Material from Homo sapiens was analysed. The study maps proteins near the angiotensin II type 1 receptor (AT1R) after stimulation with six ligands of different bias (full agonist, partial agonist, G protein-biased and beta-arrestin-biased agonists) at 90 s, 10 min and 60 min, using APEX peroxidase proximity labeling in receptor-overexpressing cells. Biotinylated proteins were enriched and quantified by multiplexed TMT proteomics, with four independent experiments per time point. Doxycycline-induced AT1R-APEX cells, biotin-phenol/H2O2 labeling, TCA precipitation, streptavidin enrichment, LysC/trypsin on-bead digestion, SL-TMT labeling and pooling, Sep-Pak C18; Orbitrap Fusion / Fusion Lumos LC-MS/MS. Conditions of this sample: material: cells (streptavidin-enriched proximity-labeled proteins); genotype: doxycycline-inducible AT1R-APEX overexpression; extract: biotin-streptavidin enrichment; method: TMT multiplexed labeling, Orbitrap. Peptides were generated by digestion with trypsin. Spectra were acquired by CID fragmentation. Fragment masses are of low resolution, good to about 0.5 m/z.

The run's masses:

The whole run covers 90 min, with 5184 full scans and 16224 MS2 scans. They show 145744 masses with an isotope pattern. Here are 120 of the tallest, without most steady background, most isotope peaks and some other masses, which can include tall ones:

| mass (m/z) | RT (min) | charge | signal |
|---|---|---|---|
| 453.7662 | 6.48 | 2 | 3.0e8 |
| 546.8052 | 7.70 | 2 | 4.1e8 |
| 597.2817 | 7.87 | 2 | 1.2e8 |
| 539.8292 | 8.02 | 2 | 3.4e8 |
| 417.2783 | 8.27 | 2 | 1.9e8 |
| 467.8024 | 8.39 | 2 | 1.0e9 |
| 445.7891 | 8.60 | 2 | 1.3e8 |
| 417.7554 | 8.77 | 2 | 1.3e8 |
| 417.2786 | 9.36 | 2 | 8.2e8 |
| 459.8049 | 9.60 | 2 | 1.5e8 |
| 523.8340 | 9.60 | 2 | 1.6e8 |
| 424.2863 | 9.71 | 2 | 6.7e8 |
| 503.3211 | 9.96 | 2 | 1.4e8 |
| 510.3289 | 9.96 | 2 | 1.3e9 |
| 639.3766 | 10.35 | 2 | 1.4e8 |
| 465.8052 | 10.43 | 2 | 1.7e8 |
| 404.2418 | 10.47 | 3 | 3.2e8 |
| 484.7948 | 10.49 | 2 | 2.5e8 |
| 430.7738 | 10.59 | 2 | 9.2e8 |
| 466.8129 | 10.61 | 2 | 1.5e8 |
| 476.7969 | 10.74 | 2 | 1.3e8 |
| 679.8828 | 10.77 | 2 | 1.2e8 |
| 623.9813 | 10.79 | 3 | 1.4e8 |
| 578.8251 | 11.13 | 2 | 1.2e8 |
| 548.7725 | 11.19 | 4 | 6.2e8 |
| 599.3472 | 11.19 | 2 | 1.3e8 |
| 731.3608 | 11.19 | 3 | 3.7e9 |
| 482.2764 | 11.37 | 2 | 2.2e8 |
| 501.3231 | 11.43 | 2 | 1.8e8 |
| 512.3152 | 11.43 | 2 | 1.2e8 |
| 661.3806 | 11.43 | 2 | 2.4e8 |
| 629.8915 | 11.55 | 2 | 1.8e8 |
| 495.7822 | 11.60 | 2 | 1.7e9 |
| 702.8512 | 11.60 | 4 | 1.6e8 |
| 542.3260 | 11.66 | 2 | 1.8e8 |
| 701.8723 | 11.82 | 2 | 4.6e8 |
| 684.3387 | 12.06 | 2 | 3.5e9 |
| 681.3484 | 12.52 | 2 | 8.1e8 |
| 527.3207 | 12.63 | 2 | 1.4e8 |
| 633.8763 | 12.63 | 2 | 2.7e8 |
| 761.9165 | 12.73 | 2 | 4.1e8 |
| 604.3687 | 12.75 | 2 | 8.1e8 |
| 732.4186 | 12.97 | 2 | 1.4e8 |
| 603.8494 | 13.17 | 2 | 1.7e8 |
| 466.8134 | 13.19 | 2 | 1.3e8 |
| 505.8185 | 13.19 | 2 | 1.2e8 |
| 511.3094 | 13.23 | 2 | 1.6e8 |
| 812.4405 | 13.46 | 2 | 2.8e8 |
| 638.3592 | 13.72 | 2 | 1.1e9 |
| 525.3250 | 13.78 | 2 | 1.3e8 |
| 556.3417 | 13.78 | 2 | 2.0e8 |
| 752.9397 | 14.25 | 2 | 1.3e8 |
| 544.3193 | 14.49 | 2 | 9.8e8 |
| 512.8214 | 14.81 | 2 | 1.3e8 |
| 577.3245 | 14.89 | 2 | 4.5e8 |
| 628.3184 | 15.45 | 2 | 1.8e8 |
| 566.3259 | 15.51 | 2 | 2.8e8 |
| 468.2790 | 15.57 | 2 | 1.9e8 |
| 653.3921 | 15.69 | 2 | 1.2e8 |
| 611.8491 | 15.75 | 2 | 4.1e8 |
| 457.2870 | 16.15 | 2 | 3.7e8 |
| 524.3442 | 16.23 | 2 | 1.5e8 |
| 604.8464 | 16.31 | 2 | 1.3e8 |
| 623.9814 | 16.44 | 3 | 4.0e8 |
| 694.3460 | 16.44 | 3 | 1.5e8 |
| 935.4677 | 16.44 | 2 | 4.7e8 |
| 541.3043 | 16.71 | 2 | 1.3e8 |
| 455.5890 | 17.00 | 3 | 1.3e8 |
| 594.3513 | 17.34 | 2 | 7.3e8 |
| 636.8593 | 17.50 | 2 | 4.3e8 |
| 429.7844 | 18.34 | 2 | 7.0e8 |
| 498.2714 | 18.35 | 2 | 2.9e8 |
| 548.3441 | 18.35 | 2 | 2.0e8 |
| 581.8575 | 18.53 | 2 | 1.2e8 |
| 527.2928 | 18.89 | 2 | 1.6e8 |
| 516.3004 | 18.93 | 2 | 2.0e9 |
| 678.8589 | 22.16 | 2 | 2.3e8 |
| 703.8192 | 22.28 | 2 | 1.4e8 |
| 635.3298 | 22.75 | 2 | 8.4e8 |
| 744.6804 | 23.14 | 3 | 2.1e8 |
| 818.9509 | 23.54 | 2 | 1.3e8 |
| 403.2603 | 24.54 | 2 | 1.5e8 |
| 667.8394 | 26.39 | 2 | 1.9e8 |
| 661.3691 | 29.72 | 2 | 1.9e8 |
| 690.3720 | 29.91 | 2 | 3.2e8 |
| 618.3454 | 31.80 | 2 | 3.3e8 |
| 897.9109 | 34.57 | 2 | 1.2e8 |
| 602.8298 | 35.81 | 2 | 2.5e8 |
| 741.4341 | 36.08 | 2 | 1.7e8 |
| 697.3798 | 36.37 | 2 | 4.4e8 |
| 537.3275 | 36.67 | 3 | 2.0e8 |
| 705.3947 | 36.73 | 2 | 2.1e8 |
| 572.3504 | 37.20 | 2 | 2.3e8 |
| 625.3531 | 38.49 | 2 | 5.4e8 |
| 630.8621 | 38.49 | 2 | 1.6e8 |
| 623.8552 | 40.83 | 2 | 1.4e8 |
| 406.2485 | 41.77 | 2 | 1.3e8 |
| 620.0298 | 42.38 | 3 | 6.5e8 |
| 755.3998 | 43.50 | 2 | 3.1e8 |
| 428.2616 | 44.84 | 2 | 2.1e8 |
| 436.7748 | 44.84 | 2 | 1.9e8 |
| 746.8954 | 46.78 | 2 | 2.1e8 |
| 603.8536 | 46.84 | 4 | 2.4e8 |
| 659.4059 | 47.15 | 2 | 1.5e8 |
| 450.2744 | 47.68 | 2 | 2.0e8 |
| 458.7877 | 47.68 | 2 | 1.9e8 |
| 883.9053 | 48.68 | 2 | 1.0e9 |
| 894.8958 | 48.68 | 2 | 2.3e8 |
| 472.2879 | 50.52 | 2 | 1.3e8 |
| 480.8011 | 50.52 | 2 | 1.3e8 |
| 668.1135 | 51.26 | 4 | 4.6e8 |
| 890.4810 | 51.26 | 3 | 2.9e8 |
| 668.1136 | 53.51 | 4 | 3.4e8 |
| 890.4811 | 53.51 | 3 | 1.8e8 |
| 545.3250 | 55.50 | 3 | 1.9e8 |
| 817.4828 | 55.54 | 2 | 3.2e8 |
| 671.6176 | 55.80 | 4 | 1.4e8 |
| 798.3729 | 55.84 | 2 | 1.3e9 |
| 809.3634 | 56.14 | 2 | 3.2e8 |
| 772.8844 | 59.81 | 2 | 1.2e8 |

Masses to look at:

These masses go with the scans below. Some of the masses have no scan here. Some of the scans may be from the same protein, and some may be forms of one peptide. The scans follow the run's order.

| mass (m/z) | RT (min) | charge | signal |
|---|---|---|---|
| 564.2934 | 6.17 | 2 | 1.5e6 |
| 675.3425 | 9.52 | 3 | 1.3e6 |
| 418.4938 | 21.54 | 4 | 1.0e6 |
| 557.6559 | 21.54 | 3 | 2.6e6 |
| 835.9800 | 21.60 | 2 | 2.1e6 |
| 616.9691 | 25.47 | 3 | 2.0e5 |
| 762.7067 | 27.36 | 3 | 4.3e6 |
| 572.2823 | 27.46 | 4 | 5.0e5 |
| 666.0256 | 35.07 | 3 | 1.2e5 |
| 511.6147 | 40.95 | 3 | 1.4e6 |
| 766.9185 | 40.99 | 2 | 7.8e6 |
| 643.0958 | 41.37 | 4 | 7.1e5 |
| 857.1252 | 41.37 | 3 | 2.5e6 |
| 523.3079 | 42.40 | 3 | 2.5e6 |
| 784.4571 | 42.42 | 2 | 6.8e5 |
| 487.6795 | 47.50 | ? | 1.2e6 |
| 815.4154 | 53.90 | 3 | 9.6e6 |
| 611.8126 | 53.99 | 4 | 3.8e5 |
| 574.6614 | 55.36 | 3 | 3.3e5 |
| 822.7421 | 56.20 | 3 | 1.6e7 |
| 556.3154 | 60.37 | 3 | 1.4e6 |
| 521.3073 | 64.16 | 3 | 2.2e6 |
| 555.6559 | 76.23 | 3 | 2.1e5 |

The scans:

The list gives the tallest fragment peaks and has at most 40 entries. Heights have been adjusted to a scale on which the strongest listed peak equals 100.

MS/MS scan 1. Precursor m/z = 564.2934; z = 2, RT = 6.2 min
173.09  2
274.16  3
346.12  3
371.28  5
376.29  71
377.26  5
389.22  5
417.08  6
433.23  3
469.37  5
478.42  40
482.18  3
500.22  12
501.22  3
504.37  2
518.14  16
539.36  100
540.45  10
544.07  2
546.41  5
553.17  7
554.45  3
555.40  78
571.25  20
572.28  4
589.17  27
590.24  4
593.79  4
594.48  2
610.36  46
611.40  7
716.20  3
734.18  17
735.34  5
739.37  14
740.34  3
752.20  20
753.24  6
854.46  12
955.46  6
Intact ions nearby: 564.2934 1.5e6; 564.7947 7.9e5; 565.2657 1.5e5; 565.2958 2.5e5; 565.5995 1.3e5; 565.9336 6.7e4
Best match: TATDEAYK(+229.16)
How sure: 99%
Assigned peaks: 376.29 is y1+, 539.36 is y2+, 610.36 is y3+, 739.37 is y4+, 854.46 is y5+, 955.46 is y6+, 478.42 is y6++, 173.09 is b2+, 274.16 is b3+, 389.22 is b4+, 518.14 is b5+, 589.17 is b6+, 752.20 is b7+, 371.28 is b4-H2O+, 500.22 is b5-H2O+, 571.25 is b6-H2O+, 734.18 is b7-H2O+, 555.40 is precursor-H2O++, 377.26 is y1+ 13C, 501.22 is b5-H2O+ 13C, 540.45 is y2+ 13C, 572.28 is b6-H2O+ 13C, 590.24 is b6+ 13C, 611.40 is y3+ 13C, 735.34 is b7-H2O+ 13C, 740.34 is y4+ 13C, 753.24 is b7+ 13C

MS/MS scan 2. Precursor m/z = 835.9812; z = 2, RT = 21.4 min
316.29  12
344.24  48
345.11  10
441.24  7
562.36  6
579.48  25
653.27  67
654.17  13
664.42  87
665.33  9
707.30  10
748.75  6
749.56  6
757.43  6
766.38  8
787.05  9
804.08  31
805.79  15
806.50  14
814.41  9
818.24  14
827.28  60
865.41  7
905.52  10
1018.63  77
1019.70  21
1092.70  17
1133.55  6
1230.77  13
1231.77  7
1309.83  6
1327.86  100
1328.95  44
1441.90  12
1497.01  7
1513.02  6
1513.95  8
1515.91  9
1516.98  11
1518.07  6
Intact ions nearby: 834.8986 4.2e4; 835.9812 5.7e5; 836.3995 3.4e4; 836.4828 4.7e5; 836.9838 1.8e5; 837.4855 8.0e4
Best match: (+229.16)-NPPDIVVQPGHIR
How sure: 99%
Assigned peaks: 579.48 is y5+, 707.30 is y6+, 806.50 is y7+, 905.52 is y8+, 1018.63 is y9+, 1133.55 is y10+, 1230.77 is y11+, 1327.86 is y12+, 664.42 is y12++, 344.24 is b1+, 441.24 is b2+, 653.27 is b4+, 766.38 is b5+, 865.41 is b6+, 1092.70 is b8+, 1497.01 is b12+, 562.36 is y5-NH3+, 1309.83 is y12-H2O+, 316.29 is a1+, 827.28 is precursor-H2O++, 654.17 is b4+ 13C, 1019.70 is y9+ 13C, 1231.77 is y11+ 13C, 1328.95 is y12+ 13C

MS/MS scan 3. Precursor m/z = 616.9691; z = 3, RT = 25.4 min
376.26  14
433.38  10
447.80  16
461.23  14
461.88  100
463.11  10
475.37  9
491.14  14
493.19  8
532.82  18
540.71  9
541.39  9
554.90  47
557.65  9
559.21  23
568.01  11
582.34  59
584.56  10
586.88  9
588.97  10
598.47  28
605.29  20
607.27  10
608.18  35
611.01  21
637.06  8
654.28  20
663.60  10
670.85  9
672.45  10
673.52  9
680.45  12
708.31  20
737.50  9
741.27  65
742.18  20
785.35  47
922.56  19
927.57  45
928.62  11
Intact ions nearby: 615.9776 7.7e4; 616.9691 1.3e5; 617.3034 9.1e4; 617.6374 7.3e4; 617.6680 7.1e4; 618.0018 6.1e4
Best match: (+229.16)-DTLPEHWSYGVC(+57.02)R
How sure: 99%
Assigned peaks: 491.14 is y4+, 654.28 is y5+, 741.27 is y6+, 532.82 is y8++, 559.21 is b3+, 785.35 is b5+, 922.56 is b6+, 461.88 is b6++, 554.90 is b7++, 598.47 is b8++, 708.31 is b10++, 670.85 is b9-H2O++, 611.01 is precursor-H2O+++, 742.18 is y6+ 13C

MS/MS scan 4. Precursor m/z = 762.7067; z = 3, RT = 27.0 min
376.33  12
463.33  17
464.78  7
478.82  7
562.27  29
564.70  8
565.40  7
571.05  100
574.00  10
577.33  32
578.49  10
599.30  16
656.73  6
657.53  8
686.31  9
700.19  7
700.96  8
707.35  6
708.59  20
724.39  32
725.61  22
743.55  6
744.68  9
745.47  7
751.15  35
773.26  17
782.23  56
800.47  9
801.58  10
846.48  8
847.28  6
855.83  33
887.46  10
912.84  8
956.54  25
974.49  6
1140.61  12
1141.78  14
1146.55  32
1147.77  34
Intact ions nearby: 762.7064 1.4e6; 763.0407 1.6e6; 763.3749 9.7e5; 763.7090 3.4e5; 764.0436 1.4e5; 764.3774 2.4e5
Best match: (+229.16)-SGPGASGGSSGDPDGFFNSK(+229.16)
How sure: 99%
Assigned peaks: 376.33 is y1+, 463.33 is y2+, 577.33 is y3+, 724.39 is y4+, 464.78 is y6++, 1140.61 is y8+, 571.05 is y8++, 656.73 is y10++, 599.30 is b5+, 686.31 is b6+, 743.55 is b7+, 800.47 is b8+, 887.46 is b9+, 974.49 is b10+, 1146.55 is b12+, 574.00 is b12++, 708.59 is b15++, 782.23 is b16++, 855.83 is b17++, 707.35 is y4-NH3+, 478.82 is b10-H2O++, 564.70 is b12-H2O++, 846.48 is b17-H2O++, 578.49 is y3+ 13C

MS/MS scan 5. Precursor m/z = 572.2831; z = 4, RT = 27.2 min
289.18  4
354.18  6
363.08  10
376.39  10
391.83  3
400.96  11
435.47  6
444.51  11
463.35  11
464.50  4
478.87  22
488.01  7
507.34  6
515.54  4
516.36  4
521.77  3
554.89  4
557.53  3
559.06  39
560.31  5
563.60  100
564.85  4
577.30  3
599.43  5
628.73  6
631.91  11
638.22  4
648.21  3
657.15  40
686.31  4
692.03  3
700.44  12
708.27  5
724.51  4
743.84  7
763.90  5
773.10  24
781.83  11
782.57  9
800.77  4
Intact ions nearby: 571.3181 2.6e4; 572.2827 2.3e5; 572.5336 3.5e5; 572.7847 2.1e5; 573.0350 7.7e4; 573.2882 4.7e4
The same neutral mass as scan 4, in a different charge state and at about the same time. Recurring here: that scan's b5+, b6+, b16++, y1+, y2+, y3+, y4+ and y10++.
Best match: (+229.16)-SGPGASGGSSGDPDGFFNSK(+229.16)
How sure: 99%
Assigned peaks: 376.39 is y1+, 463.35 is y2+, 577.30 is y3+, 724.51 is y4+, 363.08 is y4++, 657.15 is y10++, 700.44 is y11++, 599.43 is b5+, 686.31 is b6+, 400.96 is b8++, 444.51 is b9++, 488.01 is b10++, 781.83 is b16++, 478.87 is b10-H2O++, 464.50 is y2+ 13C

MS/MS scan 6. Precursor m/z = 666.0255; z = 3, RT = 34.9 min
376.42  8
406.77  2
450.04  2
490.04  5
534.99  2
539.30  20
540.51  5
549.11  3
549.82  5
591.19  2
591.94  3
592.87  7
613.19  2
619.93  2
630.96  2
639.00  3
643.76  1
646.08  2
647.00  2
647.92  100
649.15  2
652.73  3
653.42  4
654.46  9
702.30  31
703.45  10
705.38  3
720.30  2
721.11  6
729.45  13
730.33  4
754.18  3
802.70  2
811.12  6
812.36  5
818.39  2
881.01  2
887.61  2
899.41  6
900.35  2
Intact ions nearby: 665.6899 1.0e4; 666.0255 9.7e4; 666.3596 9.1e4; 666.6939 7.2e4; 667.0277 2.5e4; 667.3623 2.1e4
Best match: (+229.16)-EMPPQSPANIYYK(+229.16)
How sure: 99%
Assigned peaks: 376.42 is y1+, 539.30 is y2+, 702.30 is y3+, 592.87 is y8++, 705.38 is y10++, 899.41 is b6+, 647.92 is b10++, 729.45 is b11++, 703.45 is y3+ 13C, 900.35 is b6+ 13C

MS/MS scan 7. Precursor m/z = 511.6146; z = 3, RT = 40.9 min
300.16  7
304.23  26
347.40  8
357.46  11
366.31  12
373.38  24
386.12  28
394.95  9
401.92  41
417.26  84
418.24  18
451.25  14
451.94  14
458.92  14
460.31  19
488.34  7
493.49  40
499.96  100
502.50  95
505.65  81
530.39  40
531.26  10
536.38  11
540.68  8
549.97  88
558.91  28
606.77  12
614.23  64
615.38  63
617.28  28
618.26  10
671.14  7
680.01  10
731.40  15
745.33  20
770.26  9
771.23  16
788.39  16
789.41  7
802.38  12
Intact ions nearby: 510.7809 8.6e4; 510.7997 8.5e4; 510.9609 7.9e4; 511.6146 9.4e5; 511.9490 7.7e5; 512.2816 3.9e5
Best match: (+229.16)-GVIDMGNSLIER
How sure: 99%
Assigned peaks: 304.23 is y2+, 417.26 is y3+, 530.39 is y4+, 617.28 is y5+, 731.40 is y6+, 366.31 is y6++, 788.39 is y7+, 394.95 is y7++, 460.31 is y8++, 614.23 is b4+, 745.33 is b5+, 802.38 is b6+, 401.92 is b6++, 458.92 is b7++, 502.50 is b8++, 558.91 is b9++, 680.01 is b11++, 493.49 is b8-H2O++, 549.97 is b9-H2O++, 505.65 is precursor-H2O+++, 418.24 is y3+ 13C, 531.26 is y4+ 13C, 618.26 is y5+ 13C, 789.41 is y7+ 13C

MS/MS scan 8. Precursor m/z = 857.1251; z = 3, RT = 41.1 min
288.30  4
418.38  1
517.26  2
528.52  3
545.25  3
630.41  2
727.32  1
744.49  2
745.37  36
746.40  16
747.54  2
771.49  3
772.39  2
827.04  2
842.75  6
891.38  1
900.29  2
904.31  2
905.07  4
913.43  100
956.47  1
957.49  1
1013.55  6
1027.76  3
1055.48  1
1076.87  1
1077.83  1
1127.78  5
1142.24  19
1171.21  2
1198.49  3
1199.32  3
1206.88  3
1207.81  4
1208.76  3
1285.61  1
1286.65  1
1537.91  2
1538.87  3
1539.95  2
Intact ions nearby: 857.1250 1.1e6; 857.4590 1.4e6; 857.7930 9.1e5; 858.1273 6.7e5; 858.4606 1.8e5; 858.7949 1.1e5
Best match: (+229.16)-STVLDPNVLVTC(+57.02)NRPEQEIR
How sure: 99%
Assigned peaks: 288.30 is y2+, 545.25 is y4+, 771.49 is y6+, 913.43 is y15++, 517.26 is b3+, 630.41 is b4+, 745.37 is b5+, 900.29 is b14++, 1198.49 is b19++, 746.40 is b5+ 13C, 772.39 is y6+ 13C

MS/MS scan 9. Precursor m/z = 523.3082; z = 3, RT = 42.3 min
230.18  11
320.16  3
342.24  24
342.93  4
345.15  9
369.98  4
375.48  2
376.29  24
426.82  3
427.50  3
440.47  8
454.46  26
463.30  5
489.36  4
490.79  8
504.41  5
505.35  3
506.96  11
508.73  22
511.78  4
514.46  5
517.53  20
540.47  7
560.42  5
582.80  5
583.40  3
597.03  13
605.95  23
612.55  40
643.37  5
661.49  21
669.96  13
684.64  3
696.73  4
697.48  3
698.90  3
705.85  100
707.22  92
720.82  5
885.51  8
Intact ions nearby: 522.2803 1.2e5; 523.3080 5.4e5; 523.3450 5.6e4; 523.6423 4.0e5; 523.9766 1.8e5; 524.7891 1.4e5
Best match: (+229.16)-DALNIETAIK(+229.16) + a sodium ion in place of a proton (+21.982 Da) (site open)
How sure: 90%
Assigned peaks: 376.29 is y1+, 489.36 is y2+, 560.42 is y3+, 661.49 is y4+, 463.30 is y6++, 612.55 is y9++, 345.15 is b1+, 643.37 is b4+, 540.47 is b8++, 597.03 is b9++, 454.46 is b6++ or y6-H2O++, 517.53 is precursor-H2O+++

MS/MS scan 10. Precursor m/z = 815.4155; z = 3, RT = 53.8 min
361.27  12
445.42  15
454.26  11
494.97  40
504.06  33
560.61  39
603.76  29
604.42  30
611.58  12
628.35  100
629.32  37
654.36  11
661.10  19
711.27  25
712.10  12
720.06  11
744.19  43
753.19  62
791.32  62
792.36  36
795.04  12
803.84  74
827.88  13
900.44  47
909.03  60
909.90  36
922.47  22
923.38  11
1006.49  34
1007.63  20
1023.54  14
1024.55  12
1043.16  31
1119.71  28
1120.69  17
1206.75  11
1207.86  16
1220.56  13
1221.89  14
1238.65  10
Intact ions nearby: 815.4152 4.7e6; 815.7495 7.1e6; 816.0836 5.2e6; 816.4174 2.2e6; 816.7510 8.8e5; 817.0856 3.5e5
Best match: (+229.16)-DLYANTVLSGGTTMYPGIADR
How sure: 90%
Assigned peaks: 361.27 is y3+, 628.35 is y6+, 791.32 is y7+, 922.47 is y8+, 1023.54 is y9+, 1238.65 is y12+, 720.06 is y14++, 454.26 is b6++, 1006.49 is b7+, 1119.71 is b8+, 1206.75 is b9+, 661.10 is b11++, 827.88 is b14++, 909.03 is b15++, 1220.56 is y12-H2O+, 654.36 is y13-H2O++, 753.19 is b13-H2O++, 629.32 is y6+ 13C, 792.36 is y7+ 13C, 923.38 is y8+ 13C, 1007.63 is b7+ 13C, 1120.69 is b8+ 13C

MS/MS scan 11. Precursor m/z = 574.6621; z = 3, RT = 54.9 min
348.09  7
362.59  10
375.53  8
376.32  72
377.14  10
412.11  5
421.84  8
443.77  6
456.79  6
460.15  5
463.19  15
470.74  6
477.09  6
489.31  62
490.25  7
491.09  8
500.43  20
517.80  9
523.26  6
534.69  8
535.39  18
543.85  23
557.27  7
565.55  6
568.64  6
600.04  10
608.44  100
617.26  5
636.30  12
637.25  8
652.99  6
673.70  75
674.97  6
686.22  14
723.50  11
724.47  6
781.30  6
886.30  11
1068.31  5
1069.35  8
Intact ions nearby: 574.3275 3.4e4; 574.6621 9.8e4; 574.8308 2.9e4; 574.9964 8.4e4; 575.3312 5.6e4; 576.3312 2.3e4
Best match: (+229.16)-VPDTDEISFLK(+229.16)
How sure: 99%
Assigned peaks: 376.32 is y1+, 489.31 is y2+, 636.30 is y3+, 723.50 is y4+, 362.59 is y4++, 886.30 is b6+, 443.77 is b6++, 500.43 is b7++, 543.85 is b8++, 617.26 is b9++, 673.70 is b10++, 523.26 is b3-H2O+, 534.69 is b8-H2O++, 608.44 is b9-H2O++, 377.14 is y1+ 13C, 490.25 is y2+ 13C, 724.47 is y4+ 13C

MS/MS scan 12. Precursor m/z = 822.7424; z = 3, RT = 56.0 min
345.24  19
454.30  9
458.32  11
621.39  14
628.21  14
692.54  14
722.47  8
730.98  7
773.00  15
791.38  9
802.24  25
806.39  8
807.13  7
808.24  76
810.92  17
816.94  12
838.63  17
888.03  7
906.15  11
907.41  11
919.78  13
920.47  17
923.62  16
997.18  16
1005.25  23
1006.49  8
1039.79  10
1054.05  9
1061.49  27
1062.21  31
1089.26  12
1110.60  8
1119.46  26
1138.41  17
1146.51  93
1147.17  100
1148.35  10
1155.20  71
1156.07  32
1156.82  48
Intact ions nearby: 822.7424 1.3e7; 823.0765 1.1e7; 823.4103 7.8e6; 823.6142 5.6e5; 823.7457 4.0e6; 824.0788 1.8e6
Best match: no peptide assigned

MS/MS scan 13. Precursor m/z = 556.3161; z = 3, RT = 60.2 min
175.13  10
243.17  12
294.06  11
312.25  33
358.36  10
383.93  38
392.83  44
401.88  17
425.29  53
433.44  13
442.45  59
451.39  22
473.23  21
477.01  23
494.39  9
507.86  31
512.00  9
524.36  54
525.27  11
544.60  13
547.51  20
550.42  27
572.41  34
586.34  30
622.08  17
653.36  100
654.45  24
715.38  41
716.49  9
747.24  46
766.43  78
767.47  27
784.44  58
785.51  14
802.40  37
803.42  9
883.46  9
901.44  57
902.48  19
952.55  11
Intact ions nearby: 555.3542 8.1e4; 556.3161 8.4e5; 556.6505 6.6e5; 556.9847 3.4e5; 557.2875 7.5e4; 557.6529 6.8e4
Best match: (+229.16)-DQLESVLEVLHR
How sure: 99%
Assigned peaks: 175.13 is y1+, 312.25 is y2+, 425.29 is y3+, 524.36 is y4+, 653.36 is y5+, 766.43 is y6+, 383.93 is y6++, 433.44 is y7++, 952.55 is y8+, 477.01 is y8++, 473.23 is b2+, 586.34 is b3+, 715.38 is b4+, 358.36 is b4++, 802.40 is b5+, 401.88 is b5++, 901.44 is b6+, 451.39 is b6++, 507.86 is b7++, 572.41 is b8++, 622.08 is b9++, 747.24 is b11++, 784.44 is b5-H2O+, 883.46 is b6-H2O+, 442.45 is b6-H2O++, 550.42 is precursor-H2O+++, 525.27 is y4+ 13C, 654.45 is y5+ 13C, 716.49 is b4+ 13C, 767.47 is y6+ 13C, 785.51 is b5-H2O+ 13C, 803.42 is b5+ 13C, 902.48 is b6+ 13C

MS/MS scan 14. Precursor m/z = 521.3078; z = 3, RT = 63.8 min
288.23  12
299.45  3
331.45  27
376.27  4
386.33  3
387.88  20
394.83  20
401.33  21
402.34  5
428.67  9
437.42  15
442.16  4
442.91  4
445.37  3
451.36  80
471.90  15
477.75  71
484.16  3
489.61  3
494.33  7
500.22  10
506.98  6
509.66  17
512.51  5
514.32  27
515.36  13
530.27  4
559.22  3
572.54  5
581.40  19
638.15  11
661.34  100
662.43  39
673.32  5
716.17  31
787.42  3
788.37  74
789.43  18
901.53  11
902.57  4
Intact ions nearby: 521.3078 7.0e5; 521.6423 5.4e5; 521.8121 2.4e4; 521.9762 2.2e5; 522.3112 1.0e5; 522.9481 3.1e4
Best match: (+229.16)-LSTEQIPILYR
How sure: 75%
Could also be: something unlisted (25%)
Assigned peaks: 661.34 is y5+, 331.45 is y5++, 387.88 is y6++, 788.37 is b5+, 394.83 is b5++, 901.53 is b6+, 500.22 is b7++, 451.36 is y3+ or b6++, 662.43 is y5+ 13C, 789.43 is b5+ 13C

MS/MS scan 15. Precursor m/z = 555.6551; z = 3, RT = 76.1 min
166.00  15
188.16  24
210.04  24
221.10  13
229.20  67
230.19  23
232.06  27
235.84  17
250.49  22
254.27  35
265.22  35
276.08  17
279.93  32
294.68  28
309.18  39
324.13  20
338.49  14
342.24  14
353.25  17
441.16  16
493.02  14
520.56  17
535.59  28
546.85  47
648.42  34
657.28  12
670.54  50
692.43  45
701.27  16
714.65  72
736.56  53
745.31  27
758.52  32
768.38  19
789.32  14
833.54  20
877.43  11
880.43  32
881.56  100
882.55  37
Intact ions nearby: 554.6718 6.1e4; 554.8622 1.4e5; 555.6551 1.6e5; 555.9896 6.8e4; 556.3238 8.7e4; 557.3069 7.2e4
Best match: not identified

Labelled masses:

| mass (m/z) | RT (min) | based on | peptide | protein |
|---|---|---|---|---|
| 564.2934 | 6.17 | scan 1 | TATDEAYK(+229.16) | SPTAN1 |
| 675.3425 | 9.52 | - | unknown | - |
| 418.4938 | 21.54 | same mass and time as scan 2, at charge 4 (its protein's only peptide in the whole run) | (+229.16)-NPPDIVVQPGHIR | MPZL1 (rests on one peptide) |
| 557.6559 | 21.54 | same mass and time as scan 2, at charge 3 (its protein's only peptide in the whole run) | (+229.16)-NPPDIVVQPGHIR | MPZL1 (rests on one peptide) |
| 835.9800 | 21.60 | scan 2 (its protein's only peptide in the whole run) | (+229.16)-NPPDIVVQPGHIR | MPZL1 (rests on one peptide) |
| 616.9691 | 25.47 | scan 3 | (+229.16)-DTLPEHWSYGVC(+57.02)R | PLEKHA7 |
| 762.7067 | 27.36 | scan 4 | (+229.16)-SGPGASGGSSGDPDGFFNSK(+229.16) | EFNB1 |
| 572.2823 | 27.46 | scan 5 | (+229.16)-SGPGASGGSSGDPDGFFNSK(+229.16) | EFNB1 |
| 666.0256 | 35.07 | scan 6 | (+229.16)-EMPPQSPANIYYK(+229.16) | EFNB1 (or a close relative) |
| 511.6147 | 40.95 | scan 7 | (+229.16)-GVIDMGNSLIER | SPTAN1 |
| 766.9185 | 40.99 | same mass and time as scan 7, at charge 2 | (+229.16)-GVIDMGNSLIER | SPTAN1 |
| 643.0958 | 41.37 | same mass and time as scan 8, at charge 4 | (+229.16)-STVLDPNVLVTC(+57.02)NRPEQEIR | EFNB1 |
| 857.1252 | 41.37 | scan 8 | (+229.16)-STVLDPNVLVTC(+57.02)NRPEQEIR | EFNB1 |
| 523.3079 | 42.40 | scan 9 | (+229.16)-DALNIETAIK(+229.16) with a sodium ion in place of a proton (+21.982 Da) (unlocalised) | ANXA2 (or a close relative) |
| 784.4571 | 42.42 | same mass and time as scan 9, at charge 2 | (+229.16)-DALNIETAIK(+229.16) + a sodium ion in place of a proton (+21.982 Da) (site open) | ANXA2 (or a close relative) |
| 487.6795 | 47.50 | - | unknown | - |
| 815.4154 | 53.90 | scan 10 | (+229.16)-DLYANTVLSGGTTMYPGIADR | ACTG1 (or a close relative) |
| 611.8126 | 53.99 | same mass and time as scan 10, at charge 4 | (+229.16)-DLYANTVLSGGTTMYPGIADR | ACTG1 (or a close relative) |
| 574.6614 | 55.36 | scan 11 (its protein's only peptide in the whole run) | (+229.16)-VPDTDEISFLK(+229.16) | RASA1 (rests on one peptide) |
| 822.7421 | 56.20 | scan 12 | unknown | - |
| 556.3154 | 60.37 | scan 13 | (+229.16)-DQLESVLEVLHR | PLEKHA7 |
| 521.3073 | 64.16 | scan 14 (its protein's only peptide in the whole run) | (+229.16)-LSTEQIPILYR (uncertain) | GFPT2, if the peptide is right (rests on one peptide) |
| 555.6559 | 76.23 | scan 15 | unknown | - |

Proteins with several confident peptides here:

- Scans 1 and 7: 2 peptides of Spectrin alpha chain, non-erythrocytic 1 (SPTAN1, Q13813). These scans cover residues 595-602 and 1608-1619 of its 2472 residues.
- Scans 3 and 13: 2 peptides of Pleckstrin homology domain-containing family A member 7 (PLEKHA7, Q6IQ23). These scans cover residues 9-21 and 720-731 of its 1121 residues.
- Scans 4, 5, 6 and 8: 3 peptides of Ephrin-B1 (EFNB1, P98172). These scans cover residues 90-109, 218-237 and 333-345 of its 346 residues. 1 of the peptides could also come from a close relative.